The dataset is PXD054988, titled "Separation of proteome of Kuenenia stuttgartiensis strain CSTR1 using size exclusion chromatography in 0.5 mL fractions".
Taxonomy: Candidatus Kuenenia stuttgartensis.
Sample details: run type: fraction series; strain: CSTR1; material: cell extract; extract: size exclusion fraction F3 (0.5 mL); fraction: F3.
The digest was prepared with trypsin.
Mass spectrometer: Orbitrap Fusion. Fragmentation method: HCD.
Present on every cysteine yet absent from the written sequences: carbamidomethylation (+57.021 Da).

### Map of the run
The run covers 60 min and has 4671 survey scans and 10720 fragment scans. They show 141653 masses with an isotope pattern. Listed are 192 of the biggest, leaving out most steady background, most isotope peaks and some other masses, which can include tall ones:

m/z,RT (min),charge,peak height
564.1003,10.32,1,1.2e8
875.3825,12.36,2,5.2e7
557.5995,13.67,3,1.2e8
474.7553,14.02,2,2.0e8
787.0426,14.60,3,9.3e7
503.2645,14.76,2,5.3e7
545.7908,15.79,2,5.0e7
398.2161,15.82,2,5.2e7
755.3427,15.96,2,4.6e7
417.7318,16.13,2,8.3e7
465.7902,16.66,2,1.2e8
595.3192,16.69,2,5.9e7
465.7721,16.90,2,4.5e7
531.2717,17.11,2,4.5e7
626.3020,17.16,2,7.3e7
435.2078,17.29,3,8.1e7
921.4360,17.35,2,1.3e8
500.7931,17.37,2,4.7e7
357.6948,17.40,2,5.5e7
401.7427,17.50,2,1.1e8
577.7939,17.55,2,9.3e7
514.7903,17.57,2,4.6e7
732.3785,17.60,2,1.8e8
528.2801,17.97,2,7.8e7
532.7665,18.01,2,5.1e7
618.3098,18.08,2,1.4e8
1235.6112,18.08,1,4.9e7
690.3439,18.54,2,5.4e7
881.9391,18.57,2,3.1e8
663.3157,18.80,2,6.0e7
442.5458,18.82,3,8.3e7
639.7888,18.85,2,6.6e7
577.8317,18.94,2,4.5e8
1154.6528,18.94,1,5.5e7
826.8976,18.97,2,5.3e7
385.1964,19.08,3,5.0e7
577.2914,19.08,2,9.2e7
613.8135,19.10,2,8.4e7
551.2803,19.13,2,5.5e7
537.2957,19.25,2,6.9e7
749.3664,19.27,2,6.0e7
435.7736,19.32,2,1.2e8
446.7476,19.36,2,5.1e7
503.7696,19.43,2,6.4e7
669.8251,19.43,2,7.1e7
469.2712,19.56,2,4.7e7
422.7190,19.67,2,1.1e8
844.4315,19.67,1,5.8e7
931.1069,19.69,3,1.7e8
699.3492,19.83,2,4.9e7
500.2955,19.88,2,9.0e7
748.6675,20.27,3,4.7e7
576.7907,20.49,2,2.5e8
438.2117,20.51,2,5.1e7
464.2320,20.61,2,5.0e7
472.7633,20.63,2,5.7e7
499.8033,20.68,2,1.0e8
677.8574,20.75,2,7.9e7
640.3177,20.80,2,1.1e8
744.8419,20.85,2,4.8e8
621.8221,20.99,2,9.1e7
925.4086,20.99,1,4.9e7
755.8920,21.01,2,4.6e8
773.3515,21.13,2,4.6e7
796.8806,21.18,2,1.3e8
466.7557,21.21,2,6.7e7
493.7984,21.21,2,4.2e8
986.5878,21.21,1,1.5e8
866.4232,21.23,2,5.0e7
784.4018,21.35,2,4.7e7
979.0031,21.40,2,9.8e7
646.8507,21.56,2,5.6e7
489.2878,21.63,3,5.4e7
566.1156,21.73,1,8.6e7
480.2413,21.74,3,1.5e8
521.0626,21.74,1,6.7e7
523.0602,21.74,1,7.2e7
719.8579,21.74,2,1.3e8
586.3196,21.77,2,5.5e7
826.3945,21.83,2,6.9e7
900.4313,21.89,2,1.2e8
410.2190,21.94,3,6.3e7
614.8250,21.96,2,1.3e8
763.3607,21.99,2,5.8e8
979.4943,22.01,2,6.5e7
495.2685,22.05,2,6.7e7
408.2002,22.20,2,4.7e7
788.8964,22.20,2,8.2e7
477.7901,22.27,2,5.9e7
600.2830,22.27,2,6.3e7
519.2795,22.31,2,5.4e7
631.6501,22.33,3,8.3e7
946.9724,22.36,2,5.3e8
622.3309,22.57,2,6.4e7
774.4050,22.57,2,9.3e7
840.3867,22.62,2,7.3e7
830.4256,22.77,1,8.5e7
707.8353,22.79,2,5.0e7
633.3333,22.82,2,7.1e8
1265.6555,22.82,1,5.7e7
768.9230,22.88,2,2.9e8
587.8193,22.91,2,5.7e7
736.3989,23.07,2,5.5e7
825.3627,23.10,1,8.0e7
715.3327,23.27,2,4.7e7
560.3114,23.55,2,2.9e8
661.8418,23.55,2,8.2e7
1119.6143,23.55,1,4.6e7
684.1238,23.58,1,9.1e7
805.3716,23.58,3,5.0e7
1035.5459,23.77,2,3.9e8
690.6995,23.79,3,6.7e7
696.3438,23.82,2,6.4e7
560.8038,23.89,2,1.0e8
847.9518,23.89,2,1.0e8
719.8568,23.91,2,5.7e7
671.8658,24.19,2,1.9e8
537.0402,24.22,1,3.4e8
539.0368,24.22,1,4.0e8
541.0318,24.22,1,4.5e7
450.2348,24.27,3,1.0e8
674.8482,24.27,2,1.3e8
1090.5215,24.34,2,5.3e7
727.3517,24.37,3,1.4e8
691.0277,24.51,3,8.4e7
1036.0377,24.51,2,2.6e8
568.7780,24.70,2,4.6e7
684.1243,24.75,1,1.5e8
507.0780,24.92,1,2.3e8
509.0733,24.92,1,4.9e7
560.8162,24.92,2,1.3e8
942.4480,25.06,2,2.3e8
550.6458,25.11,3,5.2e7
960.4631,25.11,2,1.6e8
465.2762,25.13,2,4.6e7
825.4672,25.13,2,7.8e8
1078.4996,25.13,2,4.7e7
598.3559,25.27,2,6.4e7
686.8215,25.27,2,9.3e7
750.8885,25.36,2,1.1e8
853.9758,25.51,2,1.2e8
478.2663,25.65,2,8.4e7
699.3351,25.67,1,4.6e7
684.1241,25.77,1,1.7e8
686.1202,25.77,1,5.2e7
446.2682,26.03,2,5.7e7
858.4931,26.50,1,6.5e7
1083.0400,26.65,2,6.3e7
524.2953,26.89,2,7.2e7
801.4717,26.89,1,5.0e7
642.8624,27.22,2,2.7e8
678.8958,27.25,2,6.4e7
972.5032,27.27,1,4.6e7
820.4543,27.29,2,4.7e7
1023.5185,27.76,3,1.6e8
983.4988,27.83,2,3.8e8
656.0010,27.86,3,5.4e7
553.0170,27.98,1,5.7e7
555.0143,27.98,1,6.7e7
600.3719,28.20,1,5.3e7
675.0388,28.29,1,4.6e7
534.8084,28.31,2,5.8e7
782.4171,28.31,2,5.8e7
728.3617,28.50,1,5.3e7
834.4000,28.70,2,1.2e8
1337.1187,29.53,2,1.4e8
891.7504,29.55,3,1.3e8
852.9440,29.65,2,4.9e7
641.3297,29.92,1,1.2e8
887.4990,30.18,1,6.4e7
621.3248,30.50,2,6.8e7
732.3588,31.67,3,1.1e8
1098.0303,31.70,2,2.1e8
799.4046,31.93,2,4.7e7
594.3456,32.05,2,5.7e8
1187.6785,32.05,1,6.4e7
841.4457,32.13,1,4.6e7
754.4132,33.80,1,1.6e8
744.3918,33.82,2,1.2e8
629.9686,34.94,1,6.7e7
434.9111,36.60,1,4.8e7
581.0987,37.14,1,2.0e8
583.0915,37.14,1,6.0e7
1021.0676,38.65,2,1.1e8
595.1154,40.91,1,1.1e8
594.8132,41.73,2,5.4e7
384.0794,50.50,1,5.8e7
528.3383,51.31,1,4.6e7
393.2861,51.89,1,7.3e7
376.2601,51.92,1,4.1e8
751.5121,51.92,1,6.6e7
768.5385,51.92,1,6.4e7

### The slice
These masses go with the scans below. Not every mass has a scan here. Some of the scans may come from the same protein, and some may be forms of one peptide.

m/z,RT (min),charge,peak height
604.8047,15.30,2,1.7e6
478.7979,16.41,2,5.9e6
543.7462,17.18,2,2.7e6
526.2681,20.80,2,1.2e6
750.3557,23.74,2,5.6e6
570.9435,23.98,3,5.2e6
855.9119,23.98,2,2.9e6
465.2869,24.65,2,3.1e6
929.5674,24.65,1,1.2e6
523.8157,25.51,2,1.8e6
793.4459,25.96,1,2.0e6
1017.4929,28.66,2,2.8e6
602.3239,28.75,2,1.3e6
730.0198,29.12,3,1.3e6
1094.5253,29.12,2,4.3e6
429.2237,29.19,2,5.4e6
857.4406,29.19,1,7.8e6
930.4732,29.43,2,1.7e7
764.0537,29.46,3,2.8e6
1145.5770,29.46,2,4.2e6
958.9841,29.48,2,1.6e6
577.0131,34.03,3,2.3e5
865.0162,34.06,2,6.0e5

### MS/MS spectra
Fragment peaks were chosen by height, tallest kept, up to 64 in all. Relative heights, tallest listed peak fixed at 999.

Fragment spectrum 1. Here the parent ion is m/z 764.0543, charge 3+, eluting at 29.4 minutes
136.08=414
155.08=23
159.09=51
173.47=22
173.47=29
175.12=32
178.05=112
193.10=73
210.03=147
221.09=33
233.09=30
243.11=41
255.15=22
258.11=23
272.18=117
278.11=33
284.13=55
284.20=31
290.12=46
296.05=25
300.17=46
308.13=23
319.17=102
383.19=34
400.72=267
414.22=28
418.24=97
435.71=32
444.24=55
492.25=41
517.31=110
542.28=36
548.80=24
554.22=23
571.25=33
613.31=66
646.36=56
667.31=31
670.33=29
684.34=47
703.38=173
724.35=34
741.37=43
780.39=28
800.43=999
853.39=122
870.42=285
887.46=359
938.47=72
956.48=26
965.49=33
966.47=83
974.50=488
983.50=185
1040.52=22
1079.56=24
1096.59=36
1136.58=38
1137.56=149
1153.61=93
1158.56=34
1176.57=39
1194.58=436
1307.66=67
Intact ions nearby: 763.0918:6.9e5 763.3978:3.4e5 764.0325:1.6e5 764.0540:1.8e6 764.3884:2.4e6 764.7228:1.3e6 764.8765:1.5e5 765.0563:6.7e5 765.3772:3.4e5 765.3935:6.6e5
Candidate sequences:
  WINQAGAEILGYSSPGEVVGSR (prob. 99%)
Fragment annotation:
136.08=414 Y immonium
155.08=23 int(PG)
159.09=51 W immonium
173.47=22 ?
173.47=29 ?
175.12=32 y1
178.05=112 ?
193.10=73 int(GY-CO)
210.03=147 ?
221.09=33 int(GY)
233.09=30 ?
243.11=41 int(NQ)
255.15=22 ?
258.11=23 int(GAE)
272.18=117 a2
278.11=33 ?
284.13=55 int(PGE)
284.20=31 int(ILG)
290.12=46 int(GYS-H2O)
296.05=25 ?
300.17=46 b2
308.13=23 int(GYS)
319.17=102 y3
383.19=34 int(PGEV)
400.72=267 y8 2+
414.22=28 b3
418.24=97 y4
435.71=32 ?
444.24=55 y9 2+
492.25=41 ?
517.31=110 y5
542.28=36 b4
548.80=24 ?
554.22=23 ?
571.25=33 ?
613.31=66 b5
646.36=56 y6
667.31=31 ?
670.33=29 b6
684.34=47 ?
703.38=173 y7
724.35=34 b7-NH3
741.37=43 b7
780.39=28 ?
800.43=999 y8
853.39=122 b8-NH3
870.42=285 b8
887.46=359 y9
938.47=72 ?
956.48=26 y10-H2O
965.49=33 b9-H2O
966.47=83 b9-NH3
974.50=488 y10
983.50=185 b9
1040.52=22 ?
1079.56=24 b10-NH3
1096.59=36 b10
1136.58=38 b11-NH3
1137.56=149 y11
1153.61=93 b11
1158.56=34 ?
1176.57=39 y12-H2O
1194.58=436 y12
1307.66=67 y13

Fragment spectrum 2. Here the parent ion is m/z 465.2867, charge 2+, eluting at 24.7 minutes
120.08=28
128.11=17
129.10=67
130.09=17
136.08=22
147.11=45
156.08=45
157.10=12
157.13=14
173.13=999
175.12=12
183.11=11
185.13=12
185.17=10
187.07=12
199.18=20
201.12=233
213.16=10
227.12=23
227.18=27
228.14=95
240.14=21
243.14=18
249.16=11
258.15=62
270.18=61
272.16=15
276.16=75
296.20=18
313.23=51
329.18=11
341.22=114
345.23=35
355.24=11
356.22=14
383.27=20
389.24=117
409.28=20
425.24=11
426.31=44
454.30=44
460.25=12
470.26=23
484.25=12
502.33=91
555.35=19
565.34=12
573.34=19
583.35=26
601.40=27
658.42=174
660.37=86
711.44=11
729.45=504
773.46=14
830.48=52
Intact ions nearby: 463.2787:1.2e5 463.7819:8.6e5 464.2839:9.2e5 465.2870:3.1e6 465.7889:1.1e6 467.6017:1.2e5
Candidate sequences:
  SLAGVLLEK (prob. 99%)
Fragment annotation:
120.08=28 ?
128.11=17 ?
129.10=67 y1-H2O
130.09=17 y1-NH3
136.08=22 ?
147.11=45 y1
156.08=45 ?
157.10=12 int(GV)
157.13=14 int(LA-CO)
173.13=999 a2
175.12=12 ?
183.11=11 b2-H2O
185.13=12 int(LA)
185.17=10 int(VL-CO)
187.07=12 ?
199.18=20 int(LL-CO)
201.12=233 b2
213.16=10 int(VL)
227.12=23 ?
227.18=27 int(LL)
228.14=95 int(AGV)
240.14=21 ?
243.14=18 int(LE)
249.16=11 ?
258.15=62 y2-H2O
270.18=61 int(GVL)
272.16=15 b3
276.16=75 y2
296.20=18 ?
313.23=51 ?
329.18=11 b4
341.22=114 int(LAGV)
345.23=35 ?
355.24=11 ?
356.22=14 int(LLE)
383.27=20 int(GVLL)
389.24=117 y3
409.28=20 ?
425.24=11 ?
426.31=44 ?
454.30=44 ?
460.25=12 ?
470.26=23 ?
484.25=12 ?
502.33=91 y4
555.35=19 ?
565.34=12 ?
573.34=19 ?
583.35=26 ?
601.40=27 y5
658.42=174 y6
660.37=86 ?
711.44=11 y7-H2O
729.45=504 y7
773.46=14 ?
830.48=52 ?

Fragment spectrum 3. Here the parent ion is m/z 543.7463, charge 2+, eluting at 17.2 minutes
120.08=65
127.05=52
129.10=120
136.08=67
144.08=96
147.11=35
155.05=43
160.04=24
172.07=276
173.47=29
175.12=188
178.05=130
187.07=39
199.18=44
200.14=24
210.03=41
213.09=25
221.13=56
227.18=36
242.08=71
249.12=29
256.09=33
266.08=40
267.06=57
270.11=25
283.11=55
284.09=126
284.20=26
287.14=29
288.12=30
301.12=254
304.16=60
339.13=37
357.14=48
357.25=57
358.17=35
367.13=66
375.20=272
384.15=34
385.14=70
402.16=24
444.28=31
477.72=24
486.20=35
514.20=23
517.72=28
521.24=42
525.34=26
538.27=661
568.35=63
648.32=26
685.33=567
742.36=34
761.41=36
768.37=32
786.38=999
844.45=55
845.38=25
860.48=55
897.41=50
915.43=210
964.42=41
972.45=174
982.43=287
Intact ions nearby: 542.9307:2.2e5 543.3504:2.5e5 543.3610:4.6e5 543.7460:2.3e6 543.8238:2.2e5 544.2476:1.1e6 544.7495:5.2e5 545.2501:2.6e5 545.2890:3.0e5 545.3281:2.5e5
Candidate sequences:
  NGETFYAER (prob. 99%)
Fragment annotation:
120.08=65 F immonium
127.05=52 ?
129.10=120 ?
136.08=67 Y immonium
144.08=96 a2
147.11=35 ?
155.05=43 b2-NH3
160.04=24 ?
172.07=276 b2
173.47=29 ?
175.12=188 y1
178.05=130 ?
187.07=39 int(GE)
199.18=44 ?
200.14=24 ?
210.03=41 ?
213.09=25 ?
221.13=56 int(TF-CO)
227.18=36 ?
242.08=71 ?
249.12=29 int(TF)
256.09=33 ?
266.08=40 ?
267.06=57 ?
270.11=25 int(GET-H2O)
283.11=55 b3-H2O
284.09=126 b3-NH3
284.20=26 ?
287.14=29 y2-NH3
288.12=30 int(GET)
301.12=254 b3
304.16=60 y2
339.13=37 ?
357.14=48 ?
357.25=57 ?
358.17=35 y3-NH3
367.13=66 ?
375.20=272 y3
384.15=34 b4-H2O
385.14=70 b4-NH3
402.16=24 b4
444.28=31 ?
477.72=24 y8-H2O 2+
486.20=35 ?
514.20=23 ?
517.72=28 ?
521.24=42 y4-NH3
525.34=26 ?
538.27=661 y4
568.35=63 ?
648.32=26 ?
685.33=567 y5
742.36=34 ?
761.41=36 ?
768.37=32 y6-H2O
786.38=999 y6
844.45=55 ?
845.38=25 ?
860.48=55 ?
897.41=50 y7-H2O
915.43=210 y7
964.42=41 ?
972.45=174 y8
982.43=287 ?

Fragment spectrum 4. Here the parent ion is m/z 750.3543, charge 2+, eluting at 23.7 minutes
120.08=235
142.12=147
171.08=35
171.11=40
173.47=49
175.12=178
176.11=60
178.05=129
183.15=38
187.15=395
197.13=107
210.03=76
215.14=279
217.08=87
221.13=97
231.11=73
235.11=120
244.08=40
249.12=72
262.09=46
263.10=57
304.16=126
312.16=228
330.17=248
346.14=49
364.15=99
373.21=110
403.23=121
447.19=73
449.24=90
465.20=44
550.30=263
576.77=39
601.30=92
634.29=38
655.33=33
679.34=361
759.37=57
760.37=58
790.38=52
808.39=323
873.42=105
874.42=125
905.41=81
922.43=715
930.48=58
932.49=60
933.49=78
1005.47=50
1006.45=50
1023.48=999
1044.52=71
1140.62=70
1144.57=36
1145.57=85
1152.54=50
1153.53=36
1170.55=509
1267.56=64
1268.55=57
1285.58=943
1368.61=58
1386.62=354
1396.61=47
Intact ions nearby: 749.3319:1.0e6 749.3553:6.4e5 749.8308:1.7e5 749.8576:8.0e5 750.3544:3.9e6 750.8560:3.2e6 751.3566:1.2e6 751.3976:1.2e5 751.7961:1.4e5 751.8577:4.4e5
Candidate sequences:
  ITDFTNEEFVER (prob. 99%)
Fragment annotation:
120.08=235 F immonium
142.12=147 ?
171.08=35 ?
171.11=40 ?
173.47=49 ?
175.12=178 y1
176.11=60 ?
178.05=129 ?
183.15=38 ?
187.15=395 a2
197.13=107 b2-H2O
210.03=76 ?
215.14=279 b2
217.08=87 int(TD)
221.13=97 int(FT-CO)
231.11=73 int(FT-H2O)
235.11=120 int(DF-CO)
244.08=40 ?
249.12=72 int(FT)
262.09=46 ?
263.10=57 int(DF)
304.16=126 y2
312.16=228 b3-H2O
330.17=248 b3
346.14=49 int(TDF-H2O)
364.15=99 int(TDF)
373.21=110 ?
403.23=121 y3
447.19=73 ?
449.24=90 ?
465.20=44 int(TDFT)
550.30=263 y4
576.77=39 y9-H2O 2+
601.30=92 ?
634.29=38 y10-H2O 2+
655.33=33 ?
679.34=361 y5
759.37=57 ?
760.37=58 ?
790.38=52 y6-H2O
808.39=323 y6
873.42=105 ?
874.42=125 ?
905.41=81 y7-NH3
922.43=715 y7
930.48=58 ?
932.49=60 ?
933.49=78 ?
1005.47=50 y8-H2O
1006.45=50 y8-NH3
1023.48=999 y8
1044.52=71 ?
1140.62=70 ?
1144.57=36 ?
1145.57=85 ?
1152.54=50 y9-H2O
1153.53=36 y9-NH3
1170.55=509 y9
1267.56=64 y10-H2O
1268.55=57 y10-NH3
1285.58=943 y10
1368.61=58 y11-H2O
1386.62=354 y11
1396.61=47 ?

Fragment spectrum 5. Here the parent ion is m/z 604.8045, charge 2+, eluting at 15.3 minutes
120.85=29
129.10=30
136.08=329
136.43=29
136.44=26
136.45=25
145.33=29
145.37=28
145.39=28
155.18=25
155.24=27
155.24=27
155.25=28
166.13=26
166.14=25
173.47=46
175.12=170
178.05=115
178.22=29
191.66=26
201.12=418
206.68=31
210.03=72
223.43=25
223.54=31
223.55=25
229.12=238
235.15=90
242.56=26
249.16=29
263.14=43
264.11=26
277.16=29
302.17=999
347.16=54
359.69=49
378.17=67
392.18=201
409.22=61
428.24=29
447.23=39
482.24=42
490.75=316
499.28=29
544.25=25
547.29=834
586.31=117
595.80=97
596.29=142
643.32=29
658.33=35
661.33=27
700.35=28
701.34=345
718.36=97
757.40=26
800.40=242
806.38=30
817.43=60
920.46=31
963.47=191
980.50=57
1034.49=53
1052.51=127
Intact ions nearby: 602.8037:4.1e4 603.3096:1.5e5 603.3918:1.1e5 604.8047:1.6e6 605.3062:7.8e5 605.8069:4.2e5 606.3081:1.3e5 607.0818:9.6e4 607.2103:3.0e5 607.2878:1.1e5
Candidate sequences: unidentified

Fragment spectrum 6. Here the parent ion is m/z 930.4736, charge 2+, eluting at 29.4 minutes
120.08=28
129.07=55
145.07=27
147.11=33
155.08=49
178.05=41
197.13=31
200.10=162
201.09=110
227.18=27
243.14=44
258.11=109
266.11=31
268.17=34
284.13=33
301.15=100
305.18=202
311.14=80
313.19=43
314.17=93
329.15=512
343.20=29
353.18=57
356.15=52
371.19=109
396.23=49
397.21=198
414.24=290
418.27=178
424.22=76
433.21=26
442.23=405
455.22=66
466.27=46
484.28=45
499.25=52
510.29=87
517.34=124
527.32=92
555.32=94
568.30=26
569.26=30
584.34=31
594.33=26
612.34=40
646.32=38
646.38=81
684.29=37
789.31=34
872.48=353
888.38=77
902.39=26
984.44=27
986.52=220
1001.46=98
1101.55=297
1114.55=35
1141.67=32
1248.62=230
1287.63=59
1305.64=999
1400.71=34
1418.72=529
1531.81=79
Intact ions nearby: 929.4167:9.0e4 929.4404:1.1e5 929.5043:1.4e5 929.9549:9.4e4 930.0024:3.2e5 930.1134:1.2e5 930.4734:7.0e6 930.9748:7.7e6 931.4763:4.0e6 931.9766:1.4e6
Candidate sequences:
  AGAEILGFDNPEEVIGTK (prob. 99%)
Fragment annotation:
120.08=28 F immonium
129.07=55 b2
145.07=27 ?
147.11=33 y1
155.08=49 ?
178.05=41 ?
197.13=31 ?
200.10=162 b3
201.09=110 int(AE)
227.18=27 int(IL)
243.14=44 int(EI)
258.11=109 int(GAE)
266.11=31 ?
268.17=34 ?
284.13=33 ?
301.15=100 a4
305.18=202 y3
311.14=80 b4-H2O
313.19=43 ?
314.17=93 int(AEI)
329.15=512 b4
343.20=29 ?
353.18=57 ?
356.15=52 int(PEE)
371.19=109 int(GAEI)
396.23=49 ?
397.21=198 ?
414.24=290 a5
418.27=178 y4
424.22=76 b5-H2O
433.21=26 int(LGFD)
442.23=405 b5
455.22=66 int(PEEV)
466.27=46 ?
484.28=45 ?
499.25=52 ?
510.29=87 ?
517.34=124 y5
527.32=92 a6
555.32=94 b6
568.30=26 int(PEEVI)
569.26=30 ?
584.34=31 a7
594.33=26 b7-H2O
612.34=40 b7
646.32=38 ?
646.38=81 y6
684.29=37 ?
789.31=34 ?
872.48=353 y8
888.38=77 ?
902.39=26 ?
984.44=27 ?
986.52=220 y9
1001.46=98 ?
1101.55=297 y10
1114.55=35 ?
1141.67=32 ?
1248.62=230 y11
1287.63=59 y12-H2O
1305.64=999 y12
1400.71=34 y13-H2O
1418.72=529 y13
1531.81=79 y14

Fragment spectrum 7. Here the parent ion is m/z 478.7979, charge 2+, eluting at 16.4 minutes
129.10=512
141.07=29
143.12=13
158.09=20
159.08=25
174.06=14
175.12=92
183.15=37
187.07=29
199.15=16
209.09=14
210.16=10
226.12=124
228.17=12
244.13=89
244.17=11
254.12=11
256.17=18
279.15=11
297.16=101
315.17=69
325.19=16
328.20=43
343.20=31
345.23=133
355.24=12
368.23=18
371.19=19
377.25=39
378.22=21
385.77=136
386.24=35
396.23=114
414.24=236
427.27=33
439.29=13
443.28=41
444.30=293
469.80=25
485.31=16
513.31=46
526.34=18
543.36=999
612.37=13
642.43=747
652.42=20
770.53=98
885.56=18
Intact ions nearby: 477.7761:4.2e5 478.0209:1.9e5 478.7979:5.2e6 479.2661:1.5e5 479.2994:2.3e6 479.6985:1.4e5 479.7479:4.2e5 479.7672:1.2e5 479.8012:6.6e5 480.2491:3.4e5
Candidate sequences:
  GKIDVVGLR (prob. 55%)
Fragment annotation:
129.10=512 ?
141.07=29 ?
143.12=13 ?
158.09=20 y1-NH3
159.08=25 ?
174.06=14 ?
175.12=92 y1
183.15=37 ?
187.07=29 ?
199.15=16 int(VV)
209.09=14 ?
210.16=10 ?
226.12=124 ?
228.17=12 ?
244.13=89 ?
244.17=11 ?
254.12=11 ?
256.17=18 int(VVG)
279.15=11 ?
297.16=101 ?
315.17=69 ?
325.19=16 ?
328.20=43 y3-NH3
343.20=31 ?
345.23=133 y3
355.24=12 ?
368.23=18 ?
371.19=19 int(DVVG)
377.25=39 ?
378.22=21 ?
385.77=136 ?
386.24=35 y7 2+
396.23=114 b4-H2O
414.24=236 b4
427.27=33 y4-NH3
439.29=13 ?
443.28=41 ?
444.30=293 y4
469.80=25 p-H2O 2+
485.31=16 a5
513.31=46 b5
526.34=18 y5-NH3
543.36=999 y5
612.37=13 b6
642.43=747 ?
652.42=20 ?
770.53=98 ?
885.56=18 ?

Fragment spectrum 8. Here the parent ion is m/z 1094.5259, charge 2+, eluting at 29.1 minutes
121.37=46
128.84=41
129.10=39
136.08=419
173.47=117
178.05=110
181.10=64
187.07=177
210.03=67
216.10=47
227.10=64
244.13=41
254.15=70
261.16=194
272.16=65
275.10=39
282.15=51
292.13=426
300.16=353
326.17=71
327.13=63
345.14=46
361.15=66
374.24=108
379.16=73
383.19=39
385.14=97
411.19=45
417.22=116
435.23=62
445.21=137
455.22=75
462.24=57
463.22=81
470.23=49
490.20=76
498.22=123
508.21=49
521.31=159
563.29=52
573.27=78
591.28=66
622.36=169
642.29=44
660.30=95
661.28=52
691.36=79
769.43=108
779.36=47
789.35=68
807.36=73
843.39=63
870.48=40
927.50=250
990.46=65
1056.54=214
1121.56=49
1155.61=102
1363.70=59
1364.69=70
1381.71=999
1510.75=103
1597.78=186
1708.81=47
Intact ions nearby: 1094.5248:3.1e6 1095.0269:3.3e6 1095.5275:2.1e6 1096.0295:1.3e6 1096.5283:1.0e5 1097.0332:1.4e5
Candidate sequences:
  EGIYQSEPEVEGTFTFINK (prob. 99%)
Fragment annotation:
121.37=46 ?
128.84=41 ?
129.10=39 y1-H2O
136.08=419 Y immonium
173.47=117 ?
178.05=110 ?
181.10=64 ?
187.07=177 b2
210.03=67 ?
216.10=47 int(QS)
227.10=64 int(EP)
244.13=41 y2-NH3
254.15=70 ?
261.16=194 y2
272.16=65 a3
275.10=39 ?
282.15=51 b3-H2O
292.13=426 int(YQ)
300.16=353 b3
326.17=71 int(PEV)
327.13=63 int(QSE-H2O)
345.14=46 int(QSE)
361.15=66 int(YQS-H2O)
374.24=108 y3
379.16=73 int(YQS)
383.19=39 ?
385.14=97 ?
411.19=45 ?
417.22=116 ?
435.23=62 a4
445.21=137 b4-H2O
455.22=75 int(EPEV)
462.24=57 int(GIYQ)
463.22=81 b4
470.23=49 ?
490.20=76 ?
498.22=123 ?
508.21=49 int(YQSE)
521.31=159 y4
563.29=52 a5
573.27=78 b5-H2O
591.28=66 b5
622.36=169 y5
642.29=44 ?
660.30=95 b6-H2O
661.28=52 b6-NH3
691.36=79 y12 2+
769.43=108 y6
779.36=47 a7
789.35=68 b7-H2O
807.36=73 b7
843.39=63 ?
870.48=40 y7
927.50=250 y8
990.46=65 ?
1056.54=214 y9
1121.56=49 ?
1155.61=102 y10
1363.70=59 y12-H2O
1364.69=70 y12-NH3
1381.71=999 y12
1510.75=103 y13
1597.78=186 y14
1708.81=47 y15-NH3

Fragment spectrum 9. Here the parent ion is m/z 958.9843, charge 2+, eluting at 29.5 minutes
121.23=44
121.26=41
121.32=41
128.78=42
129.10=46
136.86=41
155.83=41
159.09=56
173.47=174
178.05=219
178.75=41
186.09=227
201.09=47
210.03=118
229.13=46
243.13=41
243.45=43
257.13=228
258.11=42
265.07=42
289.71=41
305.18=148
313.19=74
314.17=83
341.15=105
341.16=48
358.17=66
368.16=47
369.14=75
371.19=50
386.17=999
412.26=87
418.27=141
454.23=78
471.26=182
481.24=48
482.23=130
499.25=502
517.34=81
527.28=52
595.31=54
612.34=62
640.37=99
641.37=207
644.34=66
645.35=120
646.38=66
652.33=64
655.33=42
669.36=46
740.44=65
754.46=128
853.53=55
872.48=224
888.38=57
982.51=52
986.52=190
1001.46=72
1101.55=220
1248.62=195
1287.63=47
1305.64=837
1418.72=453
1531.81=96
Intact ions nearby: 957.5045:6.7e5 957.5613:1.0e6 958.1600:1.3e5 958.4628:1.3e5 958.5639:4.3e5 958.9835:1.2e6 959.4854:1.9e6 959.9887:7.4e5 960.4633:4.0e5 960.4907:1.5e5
Candidate sequences: not identified

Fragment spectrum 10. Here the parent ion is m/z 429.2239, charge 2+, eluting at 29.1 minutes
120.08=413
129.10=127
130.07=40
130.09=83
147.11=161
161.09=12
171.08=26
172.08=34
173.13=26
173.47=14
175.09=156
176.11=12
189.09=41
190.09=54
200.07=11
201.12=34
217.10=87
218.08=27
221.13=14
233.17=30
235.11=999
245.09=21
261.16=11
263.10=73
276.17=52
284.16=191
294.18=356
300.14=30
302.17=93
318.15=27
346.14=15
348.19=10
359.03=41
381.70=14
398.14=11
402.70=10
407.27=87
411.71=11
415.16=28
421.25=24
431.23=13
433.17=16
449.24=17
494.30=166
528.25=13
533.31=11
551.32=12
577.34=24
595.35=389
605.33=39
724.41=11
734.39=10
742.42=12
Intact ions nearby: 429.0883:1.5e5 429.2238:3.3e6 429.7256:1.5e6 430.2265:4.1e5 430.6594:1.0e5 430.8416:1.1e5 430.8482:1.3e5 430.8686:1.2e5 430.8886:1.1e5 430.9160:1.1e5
Candidate sequences:
  DFTSLFK (prob. 99%)
Fragment annotation:
120.08=413 F immonium
129.10=127 y1-H2O
130.07=40 ?
130.09=83 y1-NH3
147.11=161 y1
161.09=12 int(TS-CO)
171.08=26 int(TS-H2O)
172.08=34 ?
173.13=26 int(SL-CO)
173.47=14 ?
175.09=156 ?
176.11=12 ?
189.09=41 int(TS)
190.09=54 ?
200.07=11 ?
201.12=34 int(SL)
217.10=87 ?
218.08=27 ?
221.13=14 ?
233.17=30 int(LF-CO)
235.11=999 a2
245.09=21 b2-H2O
261.16=11 int(LF)
263.10=73 b2
276.17=52 y2-H2O
284.16=191 int(TSL-H2O)
294.18=356 y2
300.14=30 ?
302.17=93 int(TSL)
318.15=27 ?
346.14=15 b3-H2O
348.19=10 int(SLF)
359.03=41 ?
381.70=14 ?
398.14=11 ?
402.70=10 ?
407.27=87 y3
411.71=11 ?
415.16=28 ?
421.25=24 ?
431.23=13 ?
433.17=16 b4-H2O
449.24=17 int(FTSL)
494.30=166 y4
528.25=13 ?
533.31=11 ?
551.32=12 ?
577.34=24 y5-H2O
595.35=389 y5
605.33=39 ?
724.41=11 y6-H2O
734.39=10 ?
742.42=12 y6

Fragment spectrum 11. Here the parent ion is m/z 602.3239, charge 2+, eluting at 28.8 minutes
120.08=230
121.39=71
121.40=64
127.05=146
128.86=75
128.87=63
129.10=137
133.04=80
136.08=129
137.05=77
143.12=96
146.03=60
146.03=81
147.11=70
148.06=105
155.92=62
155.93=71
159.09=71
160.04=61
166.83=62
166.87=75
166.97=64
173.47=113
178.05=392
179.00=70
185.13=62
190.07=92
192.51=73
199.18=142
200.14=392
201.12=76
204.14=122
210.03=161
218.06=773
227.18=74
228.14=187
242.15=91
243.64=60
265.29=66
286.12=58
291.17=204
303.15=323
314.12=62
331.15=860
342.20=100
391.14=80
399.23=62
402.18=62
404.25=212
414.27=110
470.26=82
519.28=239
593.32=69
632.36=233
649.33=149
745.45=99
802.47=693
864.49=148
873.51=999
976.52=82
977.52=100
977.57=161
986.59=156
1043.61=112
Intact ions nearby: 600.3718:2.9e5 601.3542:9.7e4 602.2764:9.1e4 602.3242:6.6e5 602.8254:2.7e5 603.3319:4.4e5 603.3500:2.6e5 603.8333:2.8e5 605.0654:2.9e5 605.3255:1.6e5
Candidate sequences:
  CGIAGLIDLSGK (prob. 99%)
Fragment annotation:
120.08=230 ?
121.39=71 ?
121.40=64 ?
127.05=146 ?
128.86=75 ?
128.87=63 ?
129.10=137 y1-H2O
133.04=80 a1
136.08=129 ?
137.05=77 ?
143.12=96 ?
146.03=60 ?
146.03=81 ?
147.11=70 y1
148.06=105 ?
155.92=62 ?
155.93=71 ?
159.09=71 ?
160.04=61 ?
166.83=62 ?
166.87=75 ?
166.97=64 ?
173.47=113 ?
178.05=392 ?
179.00=70 ?
185.13=62 int(IA)
190.07=92 a2
192.51=73 ?
199.18=142 int(LI-CO)
200.14=392 ?
201.12=76 int(LS)
204.14=122 y2
210.03=161 ?
218.06=773 b2
227.18=74 int(LI)
228.14=187 ?
242.15=91 int(GIA)
243.64=60 ?
265.29=66 ?
286.12=58 ?
291.17=204 y3
303.15=323 a3
314.12=62 ?
331.15=860 b3
342.20=100 int(LID)
391.14=80 ?
399.23=62 int(GLID)
402.18=62 b4
404.25=212 y4
414.27=110 ?
470.26=82 ?
519.28=239 y5
593.32=69 p-H2O 2+
632.36=233 y6
649.33=149 ?
745.45=99 y7
802.47=693 y8
864.49=148 ?
873.51=999 y9
976.52=82 ?
977.52=100 ?
977.57=161 ?
986.59=156 y10
1043.61=112 y11

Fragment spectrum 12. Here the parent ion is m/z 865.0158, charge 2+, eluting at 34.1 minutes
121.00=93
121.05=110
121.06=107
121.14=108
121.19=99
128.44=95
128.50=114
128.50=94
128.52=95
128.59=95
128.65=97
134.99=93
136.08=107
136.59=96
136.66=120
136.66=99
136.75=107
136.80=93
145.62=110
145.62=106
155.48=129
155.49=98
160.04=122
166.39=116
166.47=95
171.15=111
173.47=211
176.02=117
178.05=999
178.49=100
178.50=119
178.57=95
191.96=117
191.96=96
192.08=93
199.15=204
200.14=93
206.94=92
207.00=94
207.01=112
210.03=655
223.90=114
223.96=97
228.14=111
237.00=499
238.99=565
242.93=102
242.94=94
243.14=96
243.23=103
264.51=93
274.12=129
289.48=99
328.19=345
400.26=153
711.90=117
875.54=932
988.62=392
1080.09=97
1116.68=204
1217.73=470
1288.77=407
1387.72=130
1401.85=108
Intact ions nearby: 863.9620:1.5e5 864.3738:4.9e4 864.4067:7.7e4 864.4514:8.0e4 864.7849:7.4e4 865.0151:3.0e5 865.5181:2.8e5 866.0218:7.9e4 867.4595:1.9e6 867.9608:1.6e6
Candidate sequences:
  VVEIATQLPITYLIR (prob. 99%)
Fragment annotation:
121.00=93 ?
121.05=110 ?
121.06=107 ?
121.14=108 ?
121.19=99 ?
128.44=95 ?
128.50=114 ?
128.50=94 ?
128.52=95 ?
128.59=95 ?
128.65=97 ?
134.99=93 ?
136.08=107 Y immonium
136.59=96 ?
136.66=120 ?
136.66=99 ?
136.75=107 ?
136.80=93 ?
145.62=110 ?
145.62=106 ?
155.48=129 ?
155.49=98 ?
160.04=122 ?
166.39=116 ?
166.47=95 ?
171.15=111 a2
173.47=211 ?
176.02=117 ?
178.05=999 ?
178.49=100 ?
178.50=119 ?
178.57=95 ?
191.96=117 ?
191.96=96 ?
192.08=93 ?
199.15=204 b2
200.14=93 ?
206.94=92 ?
207.00=94 ?
207.01=112 ?
210.03=655 ?
223.90=114 ?
223.96=97 ?
228.14=111 ?
237.00=499 ?
238.99=565 ?
242.93=102 ?
242.94=94 ?
243.14=96 ?
243.23=103 ?
264.51=93 ?
274.12=129 ?
289.48=99 ?
328.19=345 b3
400.26=153 ?
711.90=117 ?
875.54=932 y7
988.62=392 y8
1080.09=97 ?
1116.68=204 y9
1217.73=470 y10
1288.77=407 y11
1387.72=130 ?
1401.85=108 y12

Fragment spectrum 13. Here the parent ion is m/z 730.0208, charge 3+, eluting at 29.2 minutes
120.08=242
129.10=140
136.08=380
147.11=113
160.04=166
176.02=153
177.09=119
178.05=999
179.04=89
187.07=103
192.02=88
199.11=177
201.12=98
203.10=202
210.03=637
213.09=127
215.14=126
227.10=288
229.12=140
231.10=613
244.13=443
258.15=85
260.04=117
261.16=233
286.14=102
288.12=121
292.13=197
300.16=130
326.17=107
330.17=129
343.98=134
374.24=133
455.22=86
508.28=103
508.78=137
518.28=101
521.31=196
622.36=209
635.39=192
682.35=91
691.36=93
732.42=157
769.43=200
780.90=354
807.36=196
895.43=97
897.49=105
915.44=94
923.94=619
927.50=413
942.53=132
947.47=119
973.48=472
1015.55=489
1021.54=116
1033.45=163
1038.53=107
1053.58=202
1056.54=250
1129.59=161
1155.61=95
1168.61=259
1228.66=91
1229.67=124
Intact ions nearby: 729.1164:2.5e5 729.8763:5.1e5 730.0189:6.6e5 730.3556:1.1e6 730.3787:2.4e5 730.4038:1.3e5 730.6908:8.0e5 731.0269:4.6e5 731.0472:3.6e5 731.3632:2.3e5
Same neutral mass as scan 8, in a different charge state and at about the same time. Recurring here: scan 8's y3, y4, y5, y6, y8, y9, y10 and y12 2+.
Candidate sequences:
  EGIYQSEPEVEGTFTFINK (prob. 99%)
Fragment annotation:
120.08=242 F immonium
129.10=140 y1-H2O
136.08=380 Y immonium
147.11=113 y1
160.04=166 ?
176.02=153 ?
177.09=119 ?
178.05=999 ?
179.04=89 ?
187.07=103 b2
192.02=88 ?
199.11=177 ?
201.12=98 ?
203.10=202 ?
210.03=637 ?
213.09=127 ?
215.14=126 ?
227.10=288 ?
229.12=140 ?
231.10=613 ?
244.13=443 y2-NH3
258.15=85 ?
260.04=117 ?
261.16=233 y2
286.14=102 int(VEG)
288.12=121 int(EGT)
292.13=197 ?
300.16=130 b3
326.17=107 int(PEV)
330.17=129 ?
343.98=134 ?
374.24=133 y3
455.22=86 int(EPEV)
508.28=103 ?
508.78=137 ?
518.28=101 ?
521.31=196 y4
622.36=209 y5
635.39=192 ?
682.35=91 y12-H2O 2+
691.36=93 y12 2+
732.42=157 ?
769.43=200 y6
780.90=354 ?
807.36=196 b7
895.43=97 ?
897.49=105 ?
915.44=94 ?
923.94=619 ?
927.50=413 y8
942.53=132 ?
947.47=119 ?
973.48=472 ?
1015.55=489 ?
1021.54=116 ?
1033.45=163 b9
1038.53=107 y9-H2O
1053.58=202 ?
1056.54=250 y9
1129.59=161 ?
1155.61=95 y10
1168.61=259 ?
1228.66=91 ?
1229.67=124 ?

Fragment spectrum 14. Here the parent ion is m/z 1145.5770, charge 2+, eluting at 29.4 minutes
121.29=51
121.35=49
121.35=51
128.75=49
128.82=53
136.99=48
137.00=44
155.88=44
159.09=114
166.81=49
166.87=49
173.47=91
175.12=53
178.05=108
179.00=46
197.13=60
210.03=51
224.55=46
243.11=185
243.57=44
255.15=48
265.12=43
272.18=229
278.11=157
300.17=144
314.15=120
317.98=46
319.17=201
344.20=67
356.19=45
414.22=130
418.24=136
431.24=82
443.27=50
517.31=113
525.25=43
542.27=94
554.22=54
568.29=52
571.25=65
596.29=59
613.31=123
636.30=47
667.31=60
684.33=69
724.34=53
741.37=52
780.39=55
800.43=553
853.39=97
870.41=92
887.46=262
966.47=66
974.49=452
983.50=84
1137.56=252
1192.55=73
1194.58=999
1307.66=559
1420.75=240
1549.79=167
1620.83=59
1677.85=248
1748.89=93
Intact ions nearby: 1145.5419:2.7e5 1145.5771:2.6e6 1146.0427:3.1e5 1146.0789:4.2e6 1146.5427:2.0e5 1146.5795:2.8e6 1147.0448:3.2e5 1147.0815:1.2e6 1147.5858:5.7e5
Same neutral mass as scan 1, in a different charge state and at about the same time. The peaks in common include that scan's y4, y5, y8, y9, y10, y11, y12 and y13.
Candidate sequences:
  WINQAGAEILGYSSPGEVVGSR (prob. 99%)
Fragment annotation:
121.29=51 ?
121.35=49 ?
121.35=51 ?
128.75=49 ?
128.82=53 ?
136.99=48 ?
137.00=44 ?
155.88=44 ?
159.09=114 W immonium
166.81=49 ?
166.87=49 ?
173.47=91 ?
175.12=53 y1
178.05=108 ?
179.00=46 ?
197.13=60 ?
210.03=51 ?
224.55=46 ?
243.11=185 int(NQ)
243.57=44 ?
255.15=48 ?
265.12=43 ?
272.18=229 a2
278.11=157 ?
300.17=144 b2
314.15=120 int(NQA)
317.98=46 ?
319.17=201 y3
344.20=67 ?
356.19=45 int(INQ)
414.22=130 b3
418.24=136 y4
431.24=82 ?
443.27=50 ?
517.31=113 y5
525.25=43 b4-NH3
542.27=94 b4
554.22=54 ?
568.29=52 ?
571.25=65 ?
596.29=59 b5-NH3
613.31=123 b5
636.30=47 ?
667.31=60 ?
684.33=69 ?
724.34=53 b7-NH3
741.37=52 b7
780.39=55 ?
800.43=553 y8
853.39=97 b8-NH3
870.41=92 b8
887.46=262 y9
966.47=66 b9-NH3
974.49=452 y10
983.50=84 b9
1137.56=252 y11
1192.55=73 ?
1194.58=999 y12
1307.66=559 y13
1420.75=240 y14
1549.79=167 y15
1620.83=59 y16
1677.85=248 y17
1748.89=93 y18

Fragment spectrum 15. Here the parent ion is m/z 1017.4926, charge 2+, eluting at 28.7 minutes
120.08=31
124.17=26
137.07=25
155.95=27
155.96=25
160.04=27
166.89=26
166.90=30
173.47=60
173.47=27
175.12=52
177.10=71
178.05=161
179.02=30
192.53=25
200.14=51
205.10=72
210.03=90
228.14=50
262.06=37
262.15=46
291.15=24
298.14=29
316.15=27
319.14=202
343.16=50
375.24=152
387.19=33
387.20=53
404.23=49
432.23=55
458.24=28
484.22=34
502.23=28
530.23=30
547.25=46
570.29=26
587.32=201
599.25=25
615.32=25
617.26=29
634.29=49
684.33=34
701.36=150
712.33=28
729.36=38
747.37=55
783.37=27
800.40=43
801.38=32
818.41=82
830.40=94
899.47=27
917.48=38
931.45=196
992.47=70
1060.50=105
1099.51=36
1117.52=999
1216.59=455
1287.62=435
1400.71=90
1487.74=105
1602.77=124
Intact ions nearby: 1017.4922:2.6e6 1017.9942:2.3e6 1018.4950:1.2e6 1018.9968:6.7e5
Candidate sequences:
  GFNIDSLAVGETENPDLSR (prob. 99%)
Fragment annotation:
120.08=31 F immonium
124.17=26 ?
137.07=25 ?
155.95=27 ?
155.96=25 ?
160.04=27 ?
166.89=26 ?
166.90=30 ?
173.47=60 ?
173.47=27 ?
175.12=52 y1
177.10=71 a2
178.05=161 ?
179.02=30 ?
192.53=25 ?
200.14=51 int(NI-CO)
205.10=72 b2
210.03=90 ?
228.14=50 int(NI)
262.06=37 ?
262.15=46 y2
291.15=24 a3
298.14=29 int(IDS-H2O)
316.15=27 int(IDS)
319.14=202 b3
343.16=50 int(NID)
375.24=152 y3
387.19=33 int(DSLA)
387.20=53 ?
404.23=49 a4
432.23=55 b4
458.24=28 ?
484.22=34 ?
502.23=28 ?
530.23=30 b5-NH3
547.25=46 b5
570.29=26 y5-NH3
587.32=201 y5
599.25=25 ?
615.32=25 ?
617.26=29 b6-NH3
634.29=49 b6
684.33=34 y6-NH3
701.36=150 y6
712.33=28 ?
729.36=38 b7-H2O
747.37=55 b7
783.37=27 ?
800.40=43 b8-H2O
801.38=32 b8-NH3
818.41=82 b8
830.40=94 y7
899.47=27 b9-H2O
917.48=38 b9
931.45=196 y8
992.47=70 ?
1060.50=105 y9
1099.51=36 y10-H2O
1117.52=999 y10
1216.59=455 y11
1287.62=435 y12
1400.71=90 y13
1487.74=105 y14
1602.77=124 y15

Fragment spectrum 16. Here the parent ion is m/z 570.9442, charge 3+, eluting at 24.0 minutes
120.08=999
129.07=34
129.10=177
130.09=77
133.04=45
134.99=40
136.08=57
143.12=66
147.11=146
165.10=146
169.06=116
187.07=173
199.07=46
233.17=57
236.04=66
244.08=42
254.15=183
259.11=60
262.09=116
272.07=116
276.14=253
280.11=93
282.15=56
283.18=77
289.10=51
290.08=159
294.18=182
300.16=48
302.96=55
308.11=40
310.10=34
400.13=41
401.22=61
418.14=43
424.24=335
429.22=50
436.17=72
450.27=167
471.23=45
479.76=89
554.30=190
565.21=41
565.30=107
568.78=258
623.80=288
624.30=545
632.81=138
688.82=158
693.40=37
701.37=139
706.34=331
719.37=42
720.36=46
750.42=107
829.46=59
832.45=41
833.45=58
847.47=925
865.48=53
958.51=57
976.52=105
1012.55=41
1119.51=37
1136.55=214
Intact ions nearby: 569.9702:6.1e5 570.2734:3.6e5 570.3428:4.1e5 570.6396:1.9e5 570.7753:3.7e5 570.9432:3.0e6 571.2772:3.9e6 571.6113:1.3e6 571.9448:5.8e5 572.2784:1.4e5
Candidate sequences:
  EGIFQCEPGKDGVFK (prob. 99%)
Fragment annotation:
120.08=999 F immonium
129.07=34 ?
129.10=177 y1-H2O
130.09=77 y1-NH3
133.04=45 C(cam) immonium
134.99=40 ?
136.08=57 ?
143.12=66 ?
147.11=146 y1
165.10=146 ?
169.06=116 b2-H2O
187.07=173 b2
199.07=46 ?
233.17=57 ?
236.04=66 ?
244.08=42 ?
254.15=183 ?
259.11=60 ?
262.09=116 int(CE-CO)
272.07=116 int(CE-H2O)
276.14=253 int(FQ)
280.11=93 ?
282.15=56 b3-H2O
283.18=77 int(PGK)
289.10=51 int(QC)
290.08=159 int(CE)
294.18=182 y2
300.16=48 b3
302.96=55 ?
308.11=40 ?
310.10=34 ?
400.13=41 int(QCE-H2O)
401.22=61 ?
418.14=43 int(QCE)
424.24=335 y8 2+
429.22=50 b4-H2O
436.17=72 int(FQC)
450.27=167 y4
471.23=45 y12 3+
479.76=89 y9-H2O 2+
554.30=190 int(PGKDGV)
565.21=41 int(FQCE)
565.30=107 y5
568.78=258 y10 2+
623.80=288 y11-H2O 2+
624.30=545 y11-NH3 2+
632.81=138 y11 2+
688.82=158 ?
693.40=37 y6
701.37=139 ?
706.34=331 y12 2+
719.37=42 ?
720.36=46 ?
750.42=107 y7
829.46=59 y8-H2O
832.45=41 ?
833.45=58 ?
847.47=925 y8
865.48=53 ?
958.51=57 y9-H2O
976.52=105 y9
1012.55=41 ?
1119.51=37 y10-NH3
1136.55=214 y10

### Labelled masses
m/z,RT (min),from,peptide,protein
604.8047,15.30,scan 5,unknown,-
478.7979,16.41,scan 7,GKIDVVGLR (uncertain),-
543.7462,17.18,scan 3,NGETFYAER,histidine kinase (Q1Q1C9)
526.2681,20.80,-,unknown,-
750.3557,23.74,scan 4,ITDFTNEEFVER,ilvN
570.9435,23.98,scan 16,EGIFQCEPGKDGVFK,histidine kinase (Q1Q1C9)
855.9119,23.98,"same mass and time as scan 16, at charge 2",EGIFQCEPGKDGVFK,histidine kinase (Q1Q1C9)
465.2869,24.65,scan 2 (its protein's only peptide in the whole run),SLAGVLLEK,Uncharacterized protein (Q1Q0P2) (rests on one peptide)
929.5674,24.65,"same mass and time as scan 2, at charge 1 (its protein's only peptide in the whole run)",SLAGVLLEK,Uncharacterized protein (Q1Q0P2) (rests on one peptide)
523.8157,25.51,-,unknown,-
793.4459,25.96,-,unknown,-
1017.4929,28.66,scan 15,GFNIDSLAVGETENPDLSR,ilvN
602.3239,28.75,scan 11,CGIAGLIDLSGK,asnB
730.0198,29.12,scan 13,EGIYQSEPEVEGTFTFINK,histidine kinase (Q1Q1C9)
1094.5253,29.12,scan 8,EGIYQSEPEVEGTFTFINK,histidine kinase (Q1Q1C9)
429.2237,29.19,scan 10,DFTSLFK,histidine kinase (Q1Q1C9)
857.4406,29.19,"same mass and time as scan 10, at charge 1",DFTSLFK,histidine kinase (Q1Q1C9)
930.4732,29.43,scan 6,AGAEILGFDNPEEVIGTK,histidine kinase (Q1Q1C9)
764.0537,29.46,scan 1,WINQAGAEILGYSSPGEVVGSR,histidine kinase (Q1Q1C9)
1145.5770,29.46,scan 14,WINQAGAEILGYSSPGEVVGSR,histidine kinase (Q1Q1C9)
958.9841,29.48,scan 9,unknown,-
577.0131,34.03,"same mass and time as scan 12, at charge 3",VVEIATQLPITYLIR,asnB
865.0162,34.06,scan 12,VVEIATQLPITYLIR,asnB

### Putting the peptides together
- Scans 1, 3, 6, 8, 10, 13, 14 and 16: 6 peptides of histidine kinase (KsCSTR_14580, Q1Q1C9, Kuenenia stuttgartiensis). These scans cover residues 17-53, 79-85, 88-96 and 144-180 of its 248 residues.
- Scans 4 and 15: 2 peptides of Acetolactate synthase small subunit (ilvN, A0A2C9CJE4, Kuenenia stuttgartiensis). These scans cover residues 46-64 and 92-103 of its 178 residues.
- Scans 11 and 12: 2 peptides of asparagine synthase (glutamine-hydrolyzing) (asnB, Q1Q706, Kuenenia stuttgartiensis). These scans cover residues 2-13 and 536-550 of its 670 residues.